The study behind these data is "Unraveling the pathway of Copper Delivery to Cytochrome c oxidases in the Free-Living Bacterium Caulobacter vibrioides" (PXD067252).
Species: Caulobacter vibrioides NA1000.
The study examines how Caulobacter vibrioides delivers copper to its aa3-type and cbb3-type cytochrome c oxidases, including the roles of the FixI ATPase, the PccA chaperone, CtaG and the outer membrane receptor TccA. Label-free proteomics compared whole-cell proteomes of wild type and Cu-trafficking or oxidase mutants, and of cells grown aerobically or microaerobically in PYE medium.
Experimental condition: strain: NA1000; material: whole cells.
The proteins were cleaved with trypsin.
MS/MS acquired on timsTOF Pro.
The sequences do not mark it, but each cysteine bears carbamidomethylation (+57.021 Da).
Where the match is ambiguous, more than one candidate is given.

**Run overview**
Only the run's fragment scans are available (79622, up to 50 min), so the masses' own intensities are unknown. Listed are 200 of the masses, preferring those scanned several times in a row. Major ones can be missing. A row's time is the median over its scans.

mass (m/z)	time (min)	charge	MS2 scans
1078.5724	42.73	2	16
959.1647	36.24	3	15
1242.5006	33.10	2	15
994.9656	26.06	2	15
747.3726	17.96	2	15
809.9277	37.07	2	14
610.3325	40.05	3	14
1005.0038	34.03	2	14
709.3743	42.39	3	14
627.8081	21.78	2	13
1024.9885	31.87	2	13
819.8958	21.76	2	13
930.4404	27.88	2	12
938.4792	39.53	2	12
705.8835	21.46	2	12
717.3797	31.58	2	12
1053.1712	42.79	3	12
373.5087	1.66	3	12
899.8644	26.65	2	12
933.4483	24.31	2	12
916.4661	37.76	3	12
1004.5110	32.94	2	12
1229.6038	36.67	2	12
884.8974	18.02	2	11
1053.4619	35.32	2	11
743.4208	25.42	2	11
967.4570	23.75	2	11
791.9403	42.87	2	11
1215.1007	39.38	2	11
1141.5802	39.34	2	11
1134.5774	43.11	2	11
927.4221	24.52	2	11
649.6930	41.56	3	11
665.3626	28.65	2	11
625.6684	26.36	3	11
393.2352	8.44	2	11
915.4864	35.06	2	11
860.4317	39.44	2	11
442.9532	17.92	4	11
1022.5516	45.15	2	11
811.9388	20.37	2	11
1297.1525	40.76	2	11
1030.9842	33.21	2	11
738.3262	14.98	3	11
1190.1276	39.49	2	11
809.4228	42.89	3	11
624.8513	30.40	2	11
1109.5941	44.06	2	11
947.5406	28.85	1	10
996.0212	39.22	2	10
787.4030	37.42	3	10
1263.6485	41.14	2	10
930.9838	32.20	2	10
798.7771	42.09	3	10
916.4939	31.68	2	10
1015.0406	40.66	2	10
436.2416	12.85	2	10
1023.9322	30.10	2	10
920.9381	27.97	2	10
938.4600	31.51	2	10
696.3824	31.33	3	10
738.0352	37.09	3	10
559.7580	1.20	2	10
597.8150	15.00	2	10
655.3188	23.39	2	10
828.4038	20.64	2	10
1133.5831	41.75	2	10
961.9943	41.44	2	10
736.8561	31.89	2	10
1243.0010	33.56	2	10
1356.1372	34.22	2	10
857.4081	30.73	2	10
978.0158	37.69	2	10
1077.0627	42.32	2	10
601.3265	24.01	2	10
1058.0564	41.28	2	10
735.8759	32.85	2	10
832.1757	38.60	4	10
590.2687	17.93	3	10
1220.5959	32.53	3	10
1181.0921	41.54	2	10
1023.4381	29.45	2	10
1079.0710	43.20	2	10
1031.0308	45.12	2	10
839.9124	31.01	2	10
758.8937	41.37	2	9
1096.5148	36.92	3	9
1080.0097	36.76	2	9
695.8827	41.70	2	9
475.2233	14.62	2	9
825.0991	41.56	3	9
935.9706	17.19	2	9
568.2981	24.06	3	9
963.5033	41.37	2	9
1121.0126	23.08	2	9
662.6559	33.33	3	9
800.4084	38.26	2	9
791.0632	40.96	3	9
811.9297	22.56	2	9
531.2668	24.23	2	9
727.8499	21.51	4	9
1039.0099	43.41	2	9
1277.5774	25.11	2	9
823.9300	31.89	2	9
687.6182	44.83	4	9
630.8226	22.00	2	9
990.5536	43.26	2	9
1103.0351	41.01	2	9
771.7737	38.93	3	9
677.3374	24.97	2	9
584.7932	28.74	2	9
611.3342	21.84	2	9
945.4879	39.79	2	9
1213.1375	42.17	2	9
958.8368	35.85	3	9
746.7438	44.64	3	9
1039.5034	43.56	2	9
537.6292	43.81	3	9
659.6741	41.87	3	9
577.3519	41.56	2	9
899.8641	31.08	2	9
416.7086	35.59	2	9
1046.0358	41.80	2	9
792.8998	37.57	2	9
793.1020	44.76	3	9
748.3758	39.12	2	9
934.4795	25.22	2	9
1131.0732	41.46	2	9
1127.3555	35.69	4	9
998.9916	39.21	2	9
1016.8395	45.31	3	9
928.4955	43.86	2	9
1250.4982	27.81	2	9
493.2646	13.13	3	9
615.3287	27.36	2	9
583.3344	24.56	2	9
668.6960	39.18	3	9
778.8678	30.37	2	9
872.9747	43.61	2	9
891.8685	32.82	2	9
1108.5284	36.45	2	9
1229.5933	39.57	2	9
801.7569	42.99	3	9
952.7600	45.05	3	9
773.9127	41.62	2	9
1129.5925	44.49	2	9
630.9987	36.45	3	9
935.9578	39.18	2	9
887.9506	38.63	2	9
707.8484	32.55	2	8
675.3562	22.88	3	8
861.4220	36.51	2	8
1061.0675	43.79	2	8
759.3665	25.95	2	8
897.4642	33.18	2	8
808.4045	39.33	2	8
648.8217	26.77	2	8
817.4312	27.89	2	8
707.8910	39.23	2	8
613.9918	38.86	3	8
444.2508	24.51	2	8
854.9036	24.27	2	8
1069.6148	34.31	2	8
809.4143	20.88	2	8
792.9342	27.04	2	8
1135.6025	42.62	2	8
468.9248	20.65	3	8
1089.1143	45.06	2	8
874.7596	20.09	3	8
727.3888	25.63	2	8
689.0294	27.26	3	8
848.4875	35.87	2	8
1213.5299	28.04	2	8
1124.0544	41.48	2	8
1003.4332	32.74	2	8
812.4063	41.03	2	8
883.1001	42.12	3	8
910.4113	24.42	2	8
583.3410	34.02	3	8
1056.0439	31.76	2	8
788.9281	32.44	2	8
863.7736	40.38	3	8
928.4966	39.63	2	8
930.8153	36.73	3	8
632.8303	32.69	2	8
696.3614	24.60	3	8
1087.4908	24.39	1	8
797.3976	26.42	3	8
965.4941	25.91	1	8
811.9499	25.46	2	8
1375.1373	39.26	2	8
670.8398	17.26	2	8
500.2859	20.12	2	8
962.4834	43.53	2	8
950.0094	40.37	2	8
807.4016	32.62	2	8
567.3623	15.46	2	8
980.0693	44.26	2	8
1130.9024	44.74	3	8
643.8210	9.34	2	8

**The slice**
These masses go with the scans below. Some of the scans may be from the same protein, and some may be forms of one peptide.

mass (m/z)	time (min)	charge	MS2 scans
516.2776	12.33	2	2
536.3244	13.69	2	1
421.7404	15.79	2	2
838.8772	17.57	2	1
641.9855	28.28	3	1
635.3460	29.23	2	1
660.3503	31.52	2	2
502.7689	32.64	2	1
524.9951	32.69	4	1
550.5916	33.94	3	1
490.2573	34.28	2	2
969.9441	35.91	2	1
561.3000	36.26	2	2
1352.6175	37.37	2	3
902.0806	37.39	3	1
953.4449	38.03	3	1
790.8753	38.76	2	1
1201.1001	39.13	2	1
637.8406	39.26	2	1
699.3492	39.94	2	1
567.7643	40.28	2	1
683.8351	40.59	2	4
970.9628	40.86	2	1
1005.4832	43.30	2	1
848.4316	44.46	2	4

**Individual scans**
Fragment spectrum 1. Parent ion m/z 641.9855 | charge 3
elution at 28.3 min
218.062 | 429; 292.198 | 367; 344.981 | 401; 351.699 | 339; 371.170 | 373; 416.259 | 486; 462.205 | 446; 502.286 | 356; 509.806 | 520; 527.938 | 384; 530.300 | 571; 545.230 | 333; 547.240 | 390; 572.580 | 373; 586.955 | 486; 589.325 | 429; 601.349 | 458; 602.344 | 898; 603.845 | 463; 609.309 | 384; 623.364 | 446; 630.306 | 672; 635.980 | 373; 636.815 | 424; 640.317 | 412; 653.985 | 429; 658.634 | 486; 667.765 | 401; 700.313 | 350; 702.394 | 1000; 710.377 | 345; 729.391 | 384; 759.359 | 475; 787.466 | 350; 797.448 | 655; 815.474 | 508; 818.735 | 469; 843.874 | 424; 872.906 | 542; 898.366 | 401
Best match: TKGCVGSCASTLTANLGAR
Est. probability: 0.90
Ion assignments: 416.259 [y4]; 530.300 [y5 +N]; 601.349 [y6 +A]; 702.394 [y7 +T]; 351.699 [y7++]; 815.474 [y8 +L]; 502.286 [y10++ +ST]; 797.448 [y8-H2O]; 609.309 [y12-NH3++]; 635.980 [p-H2O+++]

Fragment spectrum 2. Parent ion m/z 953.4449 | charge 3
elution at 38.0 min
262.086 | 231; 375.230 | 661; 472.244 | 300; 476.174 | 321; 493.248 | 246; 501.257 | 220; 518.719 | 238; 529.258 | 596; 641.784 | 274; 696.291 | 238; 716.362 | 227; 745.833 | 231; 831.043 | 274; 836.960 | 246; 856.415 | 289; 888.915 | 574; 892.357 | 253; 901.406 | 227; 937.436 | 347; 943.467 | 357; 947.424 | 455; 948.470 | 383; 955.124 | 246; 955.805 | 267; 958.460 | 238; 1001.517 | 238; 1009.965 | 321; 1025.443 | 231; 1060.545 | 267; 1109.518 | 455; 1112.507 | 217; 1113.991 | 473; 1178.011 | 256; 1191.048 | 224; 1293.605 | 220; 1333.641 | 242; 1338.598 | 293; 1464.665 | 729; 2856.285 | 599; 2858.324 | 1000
Best match: AIMYYGAANRDPAMFENPDQLDVTR
Est. probability: 0.60
Ion assignments: 375.230 [y3 +VTR]; 943.467 [y8]; 472.244 [y8++]; 529.258 [y9++ +N]; 1333.641 [y11 +FE]; 1464.665 [y12 +M]; 901.406 [b16++]; 937.436 [b9-H2O]; 947.424 [p-H2O+++]

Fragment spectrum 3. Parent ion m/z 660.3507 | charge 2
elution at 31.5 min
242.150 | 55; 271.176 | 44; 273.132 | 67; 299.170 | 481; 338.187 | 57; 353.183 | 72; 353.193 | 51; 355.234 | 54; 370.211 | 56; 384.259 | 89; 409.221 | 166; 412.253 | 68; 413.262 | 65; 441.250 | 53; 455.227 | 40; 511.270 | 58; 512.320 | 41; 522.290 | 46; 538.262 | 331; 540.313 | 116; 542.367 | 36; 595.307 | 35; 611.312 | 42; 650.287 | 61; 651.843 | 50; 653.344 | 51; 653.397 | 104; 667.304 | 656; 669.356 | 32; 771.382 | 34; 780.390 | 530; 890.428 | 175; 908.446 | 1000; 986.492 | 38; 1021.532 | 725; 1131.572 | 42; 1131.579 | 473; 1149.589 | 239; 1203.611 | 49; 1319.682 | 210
Best match: VAQIQLEEAYR
Est. probability: 0.99
Ion assignments: 409.221 [y3 +AYR]; 538.262 [y4 +E]; 667.304 [y5 +E]; 780.390 [y6 +L]; 908.446 [y7 +Q]; 1021.532 [y8 +I]; 511.270 [y8++]; 1149.589 [y9 +Q]; 299.170 [b3 +VAQ]; 412.253 [b4 +I]; 540.313 [b5 +Q]; 653.397 [b6 +L]; 890.428 [y7-H2O]; 1131.579 [y9-H2O]; 271.176 [a3]; 384.259 [a4]; 512.320 [a5]; 651.843 [p-NH3++]; 242.150 [int QI]; 355.234 [int IQL]; 370.211 [int QIQ]

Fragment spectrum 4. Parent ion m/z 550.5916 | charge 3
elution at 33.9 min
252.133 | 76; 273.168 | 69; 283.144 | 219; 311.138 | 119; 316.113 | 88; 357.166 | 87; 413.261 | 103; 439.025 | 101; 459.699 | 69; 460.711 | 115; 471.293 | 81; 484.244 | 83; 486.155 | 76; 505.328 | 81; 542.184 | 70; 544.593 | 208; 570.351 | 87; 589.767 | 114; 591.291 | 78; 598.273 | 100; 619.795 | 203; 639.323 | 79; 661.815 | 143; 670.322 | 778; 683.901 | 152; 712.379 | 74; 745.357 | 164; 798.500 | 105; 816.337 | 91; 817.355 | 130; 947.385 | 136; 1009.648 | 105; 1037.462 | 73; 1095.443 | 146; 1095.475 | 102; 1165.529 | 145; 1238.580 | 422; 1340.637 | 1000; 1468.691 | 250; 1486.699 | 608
Best match: YFTGVDRGDDMFVK
Est. probability: 0.90
Ion assignments: 639.323 [y5]; 484.244 [y8++ +RGD]; 591.291 [y10++ +VD]; 1238.580 [y11 +G]; 619.795 [y11++]; 670.322 [y12++ +T]; 1486.699 [y13 +F]; 311.138 [b2 +YF]; 661.815 [y12-NH3++]; 1468.691 [y13-H2O]; 283.144 [a2]; 544.593 [p-H2O+++]

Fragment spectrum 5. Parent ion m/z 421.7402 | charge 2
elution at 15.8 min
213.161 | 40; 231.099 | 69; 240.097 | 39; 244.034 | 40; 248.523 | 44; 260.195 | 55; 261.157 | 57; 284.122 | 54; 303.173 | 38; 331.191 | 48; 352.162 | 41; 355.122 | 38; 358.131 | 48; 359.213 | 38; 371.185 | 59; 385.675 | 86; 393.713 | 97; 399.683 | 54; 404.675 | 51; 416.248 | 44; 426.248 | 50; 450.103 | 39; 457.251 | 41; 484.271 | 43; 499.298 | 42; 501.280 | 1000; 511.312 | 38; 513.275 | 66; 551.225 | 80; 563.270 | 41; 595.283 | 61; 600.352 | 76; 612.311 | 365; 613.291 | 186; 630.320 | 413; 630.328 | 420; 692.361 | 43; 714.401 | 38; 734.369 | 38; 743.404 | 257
Best match: VIEPTQR
Est. probability: 0.98
Ion assignments: 303.173 [y2 +QR]; 501.280 [y4 +PT]; 630.320 [y5 +E]; 743.404 [y6 +I]; 213.161 [b2 +VI]; 612.311 [y5-H2O]; 613.291 [y5-NH3]

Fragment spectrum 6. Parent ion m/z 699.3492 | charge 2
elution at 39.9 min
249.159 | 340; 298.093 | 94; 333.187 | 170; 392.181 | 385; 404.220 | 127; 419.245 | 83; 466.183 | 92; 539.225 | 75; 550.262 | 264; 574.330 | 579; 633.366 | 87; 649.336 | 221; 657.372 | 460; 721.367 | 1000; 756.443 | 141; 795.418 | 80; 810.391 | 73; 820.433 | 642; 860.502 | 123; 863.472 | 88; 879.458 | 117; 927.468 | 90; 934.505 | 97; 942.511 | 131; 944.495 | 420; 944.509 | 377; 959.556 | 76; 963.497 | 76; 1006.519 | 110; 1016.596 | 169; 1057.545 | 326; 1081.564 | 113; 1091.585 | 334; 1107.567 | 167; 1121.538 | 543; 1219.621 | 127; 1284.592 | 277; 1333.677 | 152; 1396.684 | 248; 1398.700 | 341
Best match: LYDWVM[+15.9949]GLAASR
Est. probability: 0.99
Ion assignments: 333.187 [y3 +ASR]; 404.220 [y4 +A]; 574.330 [y6 +GL]; 721.367 [y7 +M[+15.9949]]; 820.433 [y8 +V]; 1006.519 [y9 +W]; 1121.538 [y10 +D]; 1284.592 [y11 +Y]; 392.181 [b3 +LYD]; 942.511 [y9-CH4SO]; 1057.545 [y10-CH4SO]; 249.159 [a2]

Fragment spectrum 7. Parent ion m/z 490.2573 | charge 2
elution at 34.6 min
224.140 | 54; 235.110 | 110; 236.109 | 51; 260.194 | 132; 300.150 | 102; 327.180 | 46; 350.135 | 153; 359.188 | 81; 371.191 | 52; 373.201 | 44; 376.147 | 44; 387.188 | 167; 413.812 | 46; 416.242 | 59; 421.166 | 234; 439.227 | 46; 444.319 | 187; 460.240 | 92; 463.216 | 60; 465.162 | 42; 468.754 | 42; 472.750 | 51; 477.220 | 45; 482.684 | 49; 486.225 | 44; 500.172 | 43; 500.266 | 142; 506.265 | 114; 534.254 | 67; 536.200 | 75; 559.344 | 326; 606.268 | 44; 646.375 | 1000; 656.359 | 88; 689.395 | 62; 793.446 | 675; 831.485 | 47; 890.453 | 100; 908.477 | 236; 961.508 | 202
Best match: ADFSDAILK
Est. probability: 0.99
Ion assignments: 260.194 [y2 +LK]; 444.319 [y4 +AI]; 559.344 [y5 +D]; 646.375 [y6 +S]; 793.446 [y7 +F]; 908.477 [y8 +D]; 421.166 [b4]; 536.200 [b5 +D]; 890.453 [y8-H2O]; 235.110 [int FS]; 350.135 [int DFS]; 387.188 [int SDAI]; 465.162 [int DFSD]

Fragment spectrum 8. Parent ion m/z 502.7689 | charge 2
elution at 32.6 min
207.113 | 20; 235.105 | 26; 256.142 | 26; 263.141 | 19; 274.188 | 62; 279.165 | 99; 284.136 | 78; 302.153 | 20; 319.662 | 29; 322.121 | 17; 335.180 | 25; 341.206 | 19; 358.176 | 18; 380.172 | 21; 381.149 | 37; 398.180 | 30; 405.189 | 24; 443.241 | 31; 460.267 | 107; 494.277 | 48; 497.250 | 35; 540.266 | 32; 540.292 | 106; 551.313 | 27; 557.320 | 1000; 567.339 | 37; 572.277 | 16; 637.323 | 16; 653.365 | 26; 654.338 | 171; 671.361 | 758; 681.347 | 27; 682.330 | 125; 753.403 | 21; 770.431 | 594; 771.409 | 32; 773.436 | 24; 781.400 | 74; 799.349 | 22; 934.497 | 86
Best match: AYVNPWVR
Est. probability: 0.99
Ion assignments: 274.188 [y2 +VR]; 460.267 [y3 +W]; 557.320 [y4 +P]; 279.165 [y4++]; 671.361 [y5 +N]; 770.431 [y6 +V]; 235.105 [b2 +AY]; 443.241 [y3-NH3]; 540.292 [y4-NH3]; 654.338 [y5-NH3]; 753.403 [y6-NH3]; 207.113 [a2]; 263.141 [int YV]; 398.180 [int NPW]; 497.250 [int VNPW]

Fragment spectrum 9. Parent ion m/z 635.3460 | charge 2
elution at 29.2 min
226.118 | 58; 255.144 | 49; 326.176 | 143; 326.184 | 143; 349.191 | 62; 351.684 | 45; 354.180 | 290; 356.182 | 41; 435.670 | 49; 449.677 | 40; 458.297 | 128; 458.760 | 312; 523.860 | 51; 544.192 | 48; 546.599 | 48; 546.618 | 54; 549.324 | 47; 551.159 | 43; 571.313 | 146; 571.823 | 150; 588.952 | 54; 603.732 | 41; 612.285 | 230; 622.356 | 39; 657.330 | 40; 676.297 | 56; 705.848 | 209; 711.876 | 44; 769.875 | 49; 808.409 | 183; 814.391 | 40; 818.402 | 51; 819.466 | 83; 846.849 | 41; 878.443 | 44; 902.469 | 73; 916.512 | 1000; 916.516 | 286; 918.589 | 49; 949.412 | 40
Best match: AGPGAPPTYPTLK
Est. probability: 0.90
Ion assignments: 458.297 [y4]; 819.466 [y7 +PTY]; 916.512 [y8 +P]; 458.760 [y8++]; 571.313 [y11++ +PGA]; 226.118 [b3 +AGP]; 354.180 [b5 +GA]; 326.184 [a5]

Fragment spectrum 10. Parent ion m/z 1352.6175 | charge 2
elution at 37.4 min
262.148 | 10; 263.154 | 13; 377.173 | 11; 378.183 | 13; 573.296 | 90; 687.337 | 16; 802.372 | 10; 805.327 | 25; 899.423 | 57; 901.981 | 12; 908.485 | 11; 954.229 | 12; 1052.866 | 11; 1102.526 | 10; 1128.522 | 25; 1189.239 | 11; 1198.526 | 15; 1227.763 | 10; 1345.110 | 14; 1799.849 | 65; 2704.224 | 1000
Best match: DGVETYGTIAANQWAGGNPDNPVDSR
Est. probability: 0.90
Ion assignments: 262.148 [y2 +SR]; 377.173 [y3 +D]; 573.296 [y5 +PV]; 687.337 [y6 +N]; 802.372 [y7 +D]; 899.423 [y8 +P]; 1198.526 [y12]; 805.327 [b8-H2O]

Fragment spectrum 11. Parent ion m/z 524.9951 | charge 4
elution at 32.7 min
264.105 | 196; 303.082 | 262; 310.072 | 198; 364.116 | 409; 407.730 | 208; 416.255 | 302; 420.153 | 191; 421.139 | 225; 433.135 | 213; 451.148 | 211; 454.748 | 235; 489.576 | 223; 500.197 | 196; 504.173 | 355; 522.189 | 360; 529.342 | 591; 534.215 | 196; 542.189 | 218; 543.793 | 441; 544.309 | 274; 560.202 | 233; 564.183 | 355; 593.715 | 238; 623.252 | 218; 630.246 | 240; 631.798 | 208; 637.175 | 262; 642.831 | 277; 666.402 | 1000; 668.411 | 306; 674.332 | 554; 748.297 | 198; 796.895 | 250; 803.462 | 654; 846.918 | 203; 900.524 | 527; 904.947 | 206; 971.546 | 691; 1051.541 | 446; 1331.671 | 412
Best match: ASM[+15.9949]DTMINMDAPHHLQLR
Est. probability: 0.75
Also possible: ASMDTMINM[+15.9949]DAPHHLQLR [0.20]
Positional isomers that this scan does not fully resolve.
Ion assignments (best match): 416.255 [y3 +QLR]; 529.342 [y4 +L]; 666.402 [y5 +H]; 803.462 [y6 +H]; 900.524 [y7 +P]; 971.546 [y8 +A]; 543.793 [y9++ +D]; 1331.671 [y11 +NM]; 421.139 [b4]; 522.189 [b5 +T]; 504.173 [b5-H2O]; 748.297 [b7-H2O]; 364.116 [int M[+15.9949]DT]; 451.148 [int SM[+15.9949]DT]

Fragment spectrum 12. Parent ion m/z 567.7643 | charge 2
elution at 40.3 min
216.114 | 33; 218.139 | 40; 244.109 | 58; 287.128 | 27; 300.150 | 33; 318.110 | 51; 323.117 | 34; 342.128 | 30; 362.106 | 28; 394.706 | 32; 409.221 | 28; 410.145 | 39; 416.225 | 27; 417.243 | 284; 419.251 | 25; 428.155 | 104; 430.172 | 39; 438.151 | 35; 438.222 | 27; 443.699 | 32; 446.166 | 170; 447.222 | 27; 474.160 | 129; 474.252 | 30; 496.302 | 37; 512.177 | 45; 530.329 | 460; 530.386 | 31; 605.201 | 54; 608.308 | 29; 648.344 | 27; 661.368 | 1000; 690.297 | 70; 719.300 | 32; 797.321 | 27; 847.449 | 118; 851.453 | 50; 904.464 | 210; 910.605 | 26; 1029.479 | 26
Best match: DDGWMILER
Est. probability: 0.99
Ion assignments: 417.243 [y3 +LER]; 530.329 [y4 +I]; 661.368 [y5 +M]; 847.449 [y6 +W]; 904.464 [y7 +G]; 474.160 [b4]; 605.201 [b5 +M]; 446.166 [a4]; 216.114 [int GW-CO]; 244.109 [int GW]

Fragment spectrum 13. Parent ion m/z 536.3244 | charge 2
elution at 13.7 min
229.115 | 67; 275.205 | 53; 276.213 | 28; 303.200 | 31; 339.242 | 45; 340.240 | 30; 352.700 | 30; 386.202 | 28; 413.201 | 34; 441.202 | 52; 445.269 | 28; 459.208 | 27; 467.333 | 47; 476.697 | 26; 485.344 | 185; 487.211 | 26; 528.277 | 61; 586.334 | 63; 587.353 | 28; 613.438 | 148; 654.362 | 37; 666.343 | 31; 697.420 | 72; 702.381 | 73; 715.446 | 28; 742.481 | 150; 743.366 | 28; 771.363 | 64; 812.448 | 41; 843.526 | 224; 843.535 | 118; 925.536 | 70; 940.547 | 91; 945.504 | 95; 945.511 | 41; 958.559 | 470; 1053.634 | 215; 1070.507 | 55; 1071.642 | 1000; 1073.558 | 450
Best match: no confident match
Several fragments fit a peptide of similar m/z: GADKDAAAAVGK (2+, m/z 537.28): 303.200 [y3]; 587.353 [y7]; 702.381 [y8]; 771.363 [b9]; 945.504 [y10]

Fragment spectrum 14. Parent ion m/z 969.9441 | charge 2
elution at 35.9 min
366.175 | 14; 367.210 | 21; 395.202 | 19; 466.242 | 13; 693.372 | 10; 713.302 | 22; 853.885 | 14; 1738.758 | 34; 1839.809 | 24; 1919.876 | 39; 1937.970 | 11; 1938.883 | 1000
Best match: VTGHAGGLEEFQCWYGK
Est. probability: 0.90
Ion assignments: 713.302 [y5]; 1738.758 [y15]; 1839.809 [y16 +T]; 395.202 [b4]; 466.242 [b5 +A]; 693.372 [b8 +GGL]; 367.210 [a4]; 1938.883 [p]

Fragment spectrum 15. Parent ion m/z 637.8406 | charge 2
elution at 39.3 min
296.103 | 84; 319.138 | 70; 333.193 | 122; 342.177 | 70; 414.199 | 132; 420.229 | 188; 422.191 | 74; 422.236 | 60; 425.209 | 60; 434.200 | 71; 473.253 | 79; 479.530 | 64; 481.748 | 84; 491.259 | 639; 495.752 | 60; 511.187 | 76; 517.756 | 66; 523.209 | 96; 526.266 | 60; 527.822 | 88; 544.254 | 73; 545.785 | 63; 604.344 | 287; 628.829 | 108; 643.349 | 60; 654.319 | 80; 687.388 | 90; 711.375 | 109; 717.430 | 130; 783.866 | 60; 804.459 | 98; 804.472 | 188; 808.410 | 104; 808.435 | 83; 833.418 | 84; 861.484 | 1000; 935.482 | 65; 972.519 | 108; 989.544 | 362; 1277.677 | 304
Best match: GDLQGSLLASWK
Est. probability: 0.99
Ion assignments: 333.193 [y2 +WK]; 420.229 [y3 +S]; 491.259 [y4 +A]; 604.344 [y5 +L]; 717.430 [y6 +L]; 804.459 [y7 +S]; 861.484 [y8 +G]; 989.544 [y9 +Q]; 414.199 [b4]; 473.253 [y4-H2O]; 422.236 [y8-H2O++]; 972.519 [y9-NH3]

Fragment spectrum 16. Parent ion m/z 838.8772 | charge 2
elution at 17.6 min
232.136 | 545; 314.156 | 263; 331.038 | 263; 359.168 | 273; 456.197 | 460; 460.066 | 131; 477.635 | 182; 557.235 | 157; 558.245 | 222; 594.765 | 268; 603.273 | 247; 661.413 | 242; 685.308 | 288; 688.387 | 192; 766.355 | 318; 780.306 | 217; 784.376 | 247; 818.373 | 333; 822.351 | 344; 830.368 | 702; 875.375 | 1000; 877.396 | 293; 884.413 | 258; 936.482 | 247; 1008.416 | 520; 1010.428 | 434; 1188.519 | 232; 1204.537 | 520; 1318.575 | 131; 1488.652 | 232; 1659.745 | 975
Best match: CTINSPWDDAICPK
Est. probability: 0.35
Ion assignments: 818.373 [y7]; 1188.519 [y10 +SPW]; 594.765 [y10++]; 830.368 [p-NH3++]

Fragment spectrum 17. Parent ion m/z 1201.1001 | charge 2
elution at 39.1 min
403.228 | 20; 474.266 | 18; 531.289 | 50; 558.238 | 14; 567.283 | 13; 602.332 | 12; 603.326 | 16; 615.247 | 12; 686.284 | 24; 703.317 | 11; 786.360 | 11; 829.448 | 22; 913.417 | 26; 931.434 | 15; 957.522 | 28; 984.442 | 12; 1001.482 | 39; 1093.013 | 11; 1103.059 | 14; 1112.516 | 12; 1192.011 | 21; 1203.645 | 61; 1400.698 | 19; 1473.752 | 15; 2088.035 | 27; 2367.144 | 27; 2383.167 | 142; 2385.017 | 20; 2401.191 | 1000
Best match: QANFNGANLAGADLSGANLAGADLR
Est. probability: 0.90
Ion assignments: 403.228 [y3 +DLR]; 474.266 [y4 +A]; 531.289 [y5 +G]; 602.332 [y6 +A]; 829.448 [y8 +NL]; 957.522 [y10 +GA]; 1400.698 [y15]; 2088.035 [y22]; 703.317 [b7]; 1001.482 [b10 +NLA]; 558.238 [b5-NH3]; 615.247 [b6-NH3]; 686.284 [b7-NH3]; 913.417 [b9-NH3]; 984.442 [b10-NH3]; 1112.516 [b12-NH3]; 2401.191 [p]

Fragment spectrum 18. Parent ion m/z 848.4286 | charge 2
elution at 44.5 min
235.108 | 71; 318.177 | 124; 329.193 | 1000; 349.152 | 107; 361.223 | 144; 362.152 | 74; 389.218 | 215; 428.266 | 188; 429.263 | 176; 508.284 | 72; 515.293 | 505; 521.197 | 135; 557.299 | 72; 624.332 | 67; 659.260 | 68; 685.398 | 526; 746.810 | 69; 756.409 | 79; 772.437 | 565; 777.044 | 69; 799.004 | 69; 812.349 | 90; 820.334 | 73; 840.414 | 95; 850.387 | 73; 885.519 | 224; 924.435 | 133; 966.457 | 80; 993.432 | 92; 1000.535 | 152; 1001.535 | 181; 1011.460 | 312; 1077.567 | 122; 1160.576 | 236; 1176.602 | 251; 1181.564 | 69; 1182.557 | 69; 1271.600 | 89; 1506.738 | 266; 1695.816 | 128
Best match: AVFAFCDLSGLSVPGR
Est. probability: 0.99
Ion assignments: 329.193 [y3 +PGR]; 428.266 [y4 +V]; 515.293 [y5 +S]; 685.398 [y7 +GL]; 772.437 [y8 +S]; 885.519 [y9 +L]; 1000.535 [y10 +D]; 1160.576 [y11 +C]; 318.177 [b3 +AVF]; 389.218 [b4 +A]; 924.435 [b8]; 1011.460 [b9 +S]; 1181.564 [b11 +GL]; 993.432 [b9-H2O]; 361.223 [a4]; 1001.535 [y10 13C]; 1182.557 [b11 13C]

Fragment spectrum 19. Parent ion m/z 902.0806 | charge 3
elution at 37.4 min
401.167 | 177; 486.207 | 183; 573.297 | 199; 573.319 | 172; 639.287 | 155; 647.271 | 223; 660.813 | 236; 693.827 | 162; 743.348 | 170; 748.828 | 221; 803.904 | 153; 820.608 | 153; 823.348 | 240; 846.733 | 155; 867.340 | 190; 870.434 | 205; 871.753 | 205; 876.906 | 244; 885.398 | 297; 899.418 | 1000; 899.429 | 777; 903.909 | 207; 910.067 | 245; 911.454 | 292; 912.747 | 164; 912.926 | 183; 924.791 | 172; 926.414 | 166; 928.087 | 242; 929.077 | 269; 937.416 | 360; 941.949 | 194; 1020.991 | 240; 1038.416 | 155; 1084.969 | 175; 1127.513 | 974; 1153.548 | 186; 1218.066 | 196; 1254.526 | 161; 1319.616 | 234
Best match: DGVETYGTIAANQWAGGNPDNPVDSR
Est. probability: 0.60
Ion assignments: 573.297 [y5]; 899.418 [y8 +PDN]; 1127.513 [y11 +GGN]; 401.167 [b4]; 823.348 [b8]; 647.271 [b6-H2O]

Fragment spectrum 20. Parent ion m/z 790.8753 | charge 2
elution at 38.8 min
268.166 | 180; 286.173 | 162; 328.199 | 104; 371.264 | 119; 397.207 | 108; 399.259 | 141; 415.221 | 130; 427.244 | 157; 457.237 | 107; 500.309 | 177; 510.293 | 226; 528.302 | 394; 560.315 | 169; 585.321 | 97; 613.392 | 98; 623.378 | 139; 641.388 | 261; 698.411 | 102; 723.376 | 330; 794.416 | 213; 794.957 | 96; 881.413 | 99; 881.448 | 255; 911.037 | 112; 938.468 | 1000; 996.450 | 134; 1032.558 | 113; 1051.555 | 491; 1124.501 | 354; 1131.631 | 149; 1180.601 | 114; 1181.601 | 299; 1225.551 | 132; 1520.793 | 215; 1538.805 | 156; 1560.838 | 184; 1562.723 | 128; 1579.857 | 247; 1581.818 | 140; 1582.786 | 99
Best match: GANLTGADMFEADLR
Est. probability: 0.90
Ion assignments: 881.413 [y7]; 996.450 [y8 +D]; 1124.501 [y10 +GA]; 1225.551 [y11 +T]; 457.237 [b5]
Further peaks fit a co-eluting peptide: LTALELGSAYNSALR (2+, m/z 789.93): 286.173 [b3]; 399.259 [b4]; 528.302 [b5]; 560.315 [y5]; 641.388 [b6]; 698.411 [b7]; 723.376 [y6]; 794.416 [y7]; 881.448 [y8]; 938.468 [y9]; 1051.555 [y10]

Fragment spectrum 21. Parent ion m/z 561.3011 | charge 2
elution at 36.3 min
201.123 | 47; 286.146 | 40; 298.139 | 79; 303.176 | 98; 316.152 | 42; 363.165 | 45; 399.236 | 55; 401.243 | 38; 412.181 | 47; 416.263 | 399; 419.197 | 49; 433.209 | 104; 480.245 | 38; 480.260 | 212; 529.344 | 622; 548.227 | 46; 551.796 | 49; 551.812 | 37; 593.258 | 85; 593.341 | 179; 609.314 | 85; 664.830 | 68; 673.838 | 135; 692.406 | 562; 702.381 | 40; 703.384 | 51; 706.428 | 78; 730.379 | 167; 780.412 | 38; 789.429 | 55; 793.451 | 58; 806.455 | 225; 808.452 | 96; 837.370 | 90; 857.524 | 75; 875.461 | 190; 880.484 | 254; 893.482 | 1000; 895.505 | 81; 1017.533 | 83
Best match: DISNYILQR
Est. probability: 0.99
Ion assignments: 303.176 [y2 +QR]; 416.263 [y3 +L]; 529.344 [y4 +I]; 692.406 [y5 +Y]; 806.455 [y6 +N]; 893.482 [y7 +S]; 316.152 [b3 +DIS]; 593.258 [b5 +NY]; 286.146 [y2-NH3]; 399.236 [y3-NH3]; 789.429 [y6-NH3]; 875.461 [y7-H2O]; 298.139 [b3-H2O]; 412.181 [b4-H2O]; 201.123 [a2]

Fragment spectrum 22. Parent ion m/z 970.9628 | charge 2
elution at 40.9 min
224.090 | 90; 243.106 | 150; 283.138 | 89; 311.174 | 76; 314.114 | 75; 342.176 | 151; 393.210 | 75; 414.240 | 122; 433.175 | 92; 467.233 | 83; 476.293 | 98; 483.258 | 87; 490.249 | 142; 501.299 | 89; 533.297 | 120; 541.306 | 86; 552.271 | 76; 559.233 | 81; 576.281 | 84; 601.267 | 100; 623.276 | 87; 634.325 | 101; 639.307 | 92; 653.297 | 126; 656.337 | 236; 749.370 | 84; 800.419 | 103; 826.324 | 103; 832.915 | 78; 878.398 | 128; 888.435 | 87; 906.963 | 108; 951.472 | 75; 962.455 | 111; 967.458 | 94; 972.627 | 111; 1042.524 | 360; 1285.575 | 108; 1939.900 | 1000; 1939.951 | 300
Best match: NQVNLSPFYEN[+0.9840]GPFSAR
Est. probability: 0.85
Ion assignments: 634.325 [y6]; 749.370 [y7 +N[+0.9840]]; 878.398 [y8 +E]; 1285.575 [y11 +PFY]; 243.106 [b2 +NQ]; 342.176 [b3 +V]; 656.337 [b6 +NLS]; 552.271 [b5-NH3]; 639.307 [b6-NH3]; 962.455 [p-NH3++]

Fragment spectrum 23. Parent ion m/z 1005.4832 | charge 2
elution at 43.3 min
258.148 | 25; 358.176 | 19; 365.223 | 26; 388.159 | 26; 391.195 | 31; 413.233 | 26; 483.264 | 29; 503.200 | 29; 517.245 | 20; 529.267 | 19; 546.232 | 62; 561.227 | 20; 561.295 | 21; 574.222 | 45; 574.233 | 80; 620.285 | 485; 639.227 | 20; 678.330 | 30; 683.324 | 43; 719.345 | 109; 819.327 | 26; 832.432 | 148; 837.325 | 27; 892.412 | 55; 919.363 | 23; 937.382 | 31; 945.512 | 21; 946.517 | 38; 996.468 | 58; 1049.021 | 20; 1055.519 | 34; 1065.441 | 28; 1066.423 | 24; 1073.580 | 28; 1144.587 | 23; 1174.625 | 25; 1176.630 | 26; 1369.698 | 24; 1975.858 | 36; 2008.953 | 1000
Best match: NLCDADFTGAILVGCDLR
Est. probability: 0.90
Ion assignments: 620.285 [y5]; 719.345 [y6 +V]; 832.432 [y7 +L]; 945.512 [y8 +I]; 1073.580 [y10 +GA]; 1174.625 [y11 +T]; 388.159 [b3 +NLC]; 503.200 [b4 +D]; 574.233 [b5 +A]; 937.382 [b8 +DFT]; 1065.441 [b10 +GA]; 546.232 [y4-NH3]; 919.363 [b8-H2O]; 996.468 [p-H2O++]

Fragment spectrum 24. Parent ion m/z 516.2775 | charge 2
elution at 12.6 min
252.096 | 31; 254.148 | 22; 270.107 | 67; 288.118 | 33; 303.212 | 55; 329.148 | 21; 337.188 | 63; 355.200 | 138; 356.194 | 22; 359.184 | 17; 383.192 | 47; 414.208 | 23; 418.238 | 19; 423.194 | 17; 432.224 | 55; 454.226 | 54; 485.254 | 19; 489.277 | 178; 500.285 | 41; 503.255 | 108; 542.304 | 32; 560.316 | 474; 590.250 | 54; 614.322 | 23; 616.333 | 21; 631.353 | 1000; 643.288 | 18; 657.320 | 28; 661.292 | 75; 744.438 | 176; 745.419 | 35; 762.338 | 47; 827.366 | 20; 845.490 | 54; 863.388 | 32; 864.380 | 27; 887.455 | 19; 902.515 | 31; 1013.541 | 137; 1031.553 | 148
Best match: EGTIAAADRK
Est. probability: 0.99
Ion assignments: 303.212 [y2 +RK]; 418.238 [y3 +D]; 489.277 [y4 +A]; 560.316 [y5 +A]; 631.353 [y6 +A]; 744.438 [y7 +I]; 845.490 [y8 +T]; 902.515 [y9 +G]; 288.118 [b3 +EGT]; 614.322 [b7]; 542.304 [y5-H2O]; 270.107 [b3-H2O]; 383.192 [b4-H2O]; 454.226 [b5-H2O]; 1031.553 [p]; 329.148 [int AAAD]; 414.208 [int AADR]

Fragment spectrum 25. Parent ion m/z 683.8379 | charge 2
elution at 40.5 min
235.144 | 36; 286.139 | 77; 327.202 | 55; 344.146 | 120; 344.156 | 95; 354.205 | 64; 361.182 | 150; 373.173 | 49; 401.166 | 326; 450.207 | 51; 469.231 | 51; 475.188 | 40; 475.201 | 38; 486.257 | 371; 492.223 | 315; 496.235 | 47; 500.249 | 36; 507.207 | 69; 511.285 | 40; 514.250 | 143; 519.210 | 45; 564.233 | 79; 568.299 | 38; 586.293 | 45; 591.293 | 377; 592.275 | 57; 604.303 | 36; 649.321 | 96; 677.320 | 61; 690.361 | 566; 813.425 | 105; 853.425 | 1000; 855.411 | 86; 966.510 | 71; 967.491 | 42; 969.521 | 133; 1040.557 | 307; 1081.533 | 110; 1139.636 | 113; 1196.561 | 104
Best match: GLDDIYVVMGER
Est. probability: 0.99
Ion assignments: 361.182 [y3 +GER]; 492.223 [y4 +M]; 591.293 [y5 +V]; 690.361 [y6 +V]; 853.425 [y7 +Y]; 966.510 [y8 +I]; 1081.533 [y9 +D]; 1196.561 [y10 +D]; 286.139 [b3 +GLD]; 401.166 [b4 +D]; 514.250 [b5 +I]; 677.320 [b6 +Y]; 344.156 [y3-NH3]; 475.201 [y4-NH3]; 496.235 [b5-H2O]; 373.173 [a4]; 486.257 [a5]; 649.321 [a6]; 344.146 [int LDD]; 507.207 [int DDIY]
Further peaks fit a co-eluting peptide: NLVAGVNLYTFR (2+, m/z 683.88): 327.202 [b3]; 813.425 [y6]; 969.521 [y8]; 1040.557 [y9]

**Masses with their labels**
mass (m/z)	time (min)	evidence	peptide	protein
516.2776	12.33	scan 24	EGTIAAADRK	Pentapeptide repeat protein (A0A0H3C8U2)
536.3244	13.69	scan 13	no label	-
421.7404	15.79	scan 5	VIEPTQR	Pentapeptide repeat protein (A0A0H3C8U2)
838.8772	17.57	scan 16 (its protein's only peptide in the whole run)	CTINSPWDDAICPK (only a guess)	Endopygalactorunase (A0A0H3C448), if the peptide is right (rests on one peptide)
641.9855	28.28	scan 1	TKGCVGSCASTLTANLGAR	nagA
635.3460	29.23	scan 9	AGPGAPPTYPTLK	Cytochrome P450 CypX (A0A0H3C733)
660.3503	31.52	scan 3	VAQIQLEEAYR	Cytochrome P450 CypX (A0A0H3C733)
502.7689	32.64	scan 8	AYVNPWVR	Heme chaperone-apocytochrome heme-lyase (A0A0H3CBM0)
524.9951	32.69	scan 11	ASM[+15.9949]DTMINMDAPHHLQLR (site uncertain)	Cytochrome P450 CypX (A0A0H3C733)
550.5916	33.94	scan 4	YFTGVDRGDDMFVK	nagA
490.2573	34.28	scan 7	ADFSDAILK	Pentapeptide repeat protein (A0A0H3C8U2)
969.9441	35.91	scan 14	VTGHAGGLEEFQCWYGK	Conserved hypothetical membrane protein (A0A0H3CAA0)
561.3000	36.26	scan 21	DISNYILQR	nagA
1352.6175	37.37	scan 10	DGVETYGTIAANQWAGGNPDNPVDSR	nagA
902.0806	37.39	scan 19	DGVETYGTIAANQWAGGNPDNPVDSR (uncertain)	nagA, if the peptide is right
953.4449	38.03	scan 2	AIMYYGAANRDPAMFENPDQLDVTR (uncertain)	Cytochrome P450 CypX (A0A0H3C733), if the peptide is right
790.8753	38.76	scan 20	GANLTGADMFEADLR	Pentapeptide repeat protein (A0A0H3C8U2)
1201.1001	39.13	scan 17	QANFNGANLAGADLSGANLAGADLR	Pentapeptide repeat protein (A0A0H3C8U2)
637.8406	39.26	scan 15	GDLQGSLLASWK	nagA
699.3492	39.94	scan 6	LYDWVM[+15.9949]GLAASR	Conserved hypothetical membrane protein (A0A0H3CAA0)
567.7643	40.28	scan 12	DDGWMILER	Bleomycin resistance protein (A0A0H3CA71)
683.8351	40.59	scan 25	GLDDIYVVMGER	Heme chaperone-apocytochrome heme-lyase (A0A0H3CBM0)
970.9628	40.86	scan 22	NQVNLSPFYEN[+0.9840]GPFSAR	nagA
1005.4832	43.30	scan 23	NLCDADFTGAILVGCDLR	Pentapeptide repeat protein (A0A0H3C8U2)
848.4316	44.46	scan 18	AVFAFCDLSGLSVPGR	Pentapeptide repeat protein (A0A0H3C8U2)

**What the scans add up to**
- Scans 1, 4, 10, 15, 21 and 22: 6 peptides of N-acetyl-glucosamine/N-acetyl-chitin oligosaccharide outer membrane transporter nagA (nagA, A0A0H3C6W8). These scans cover residues 193-204, 226-270, 714-722, 792-808 and 817-830 of its 889 residues. Scan 19 may belong here too.
- Scans 3, 9 and 11: 3 peptides of Cytochrome P450 CypX (CCNA_00995, A0A0H3C733). These scans cover residues 13-25, 108-125 and 400-410 of its 444 residues. Scan 2 may belong here too.
- Scans 5, 7, 17, 18, 20, 23 and 24: 7 peptides of Pentapeptide repeat protein (CCNA_02343, A0A0H3C8U2). These scans cover residues 39-72, 108-132, 137-143, 170-178 and 189-213 of its 419 residues.
- Scans 6 and 14: 2 peptides of Conserved hypothetical membrane protein (CCNA_02278, A0A0H3CAA0). These scans cover residues 5-16 and 87-103 of its 202 residues.
- Scans 8 and 25: 2 peptides of Heme chaperone-apocytochrome heme-lyase (CCNA_02848, A0A0H3CBM0). These scans cover residues 593-604 and 618-625 of its 660 residues.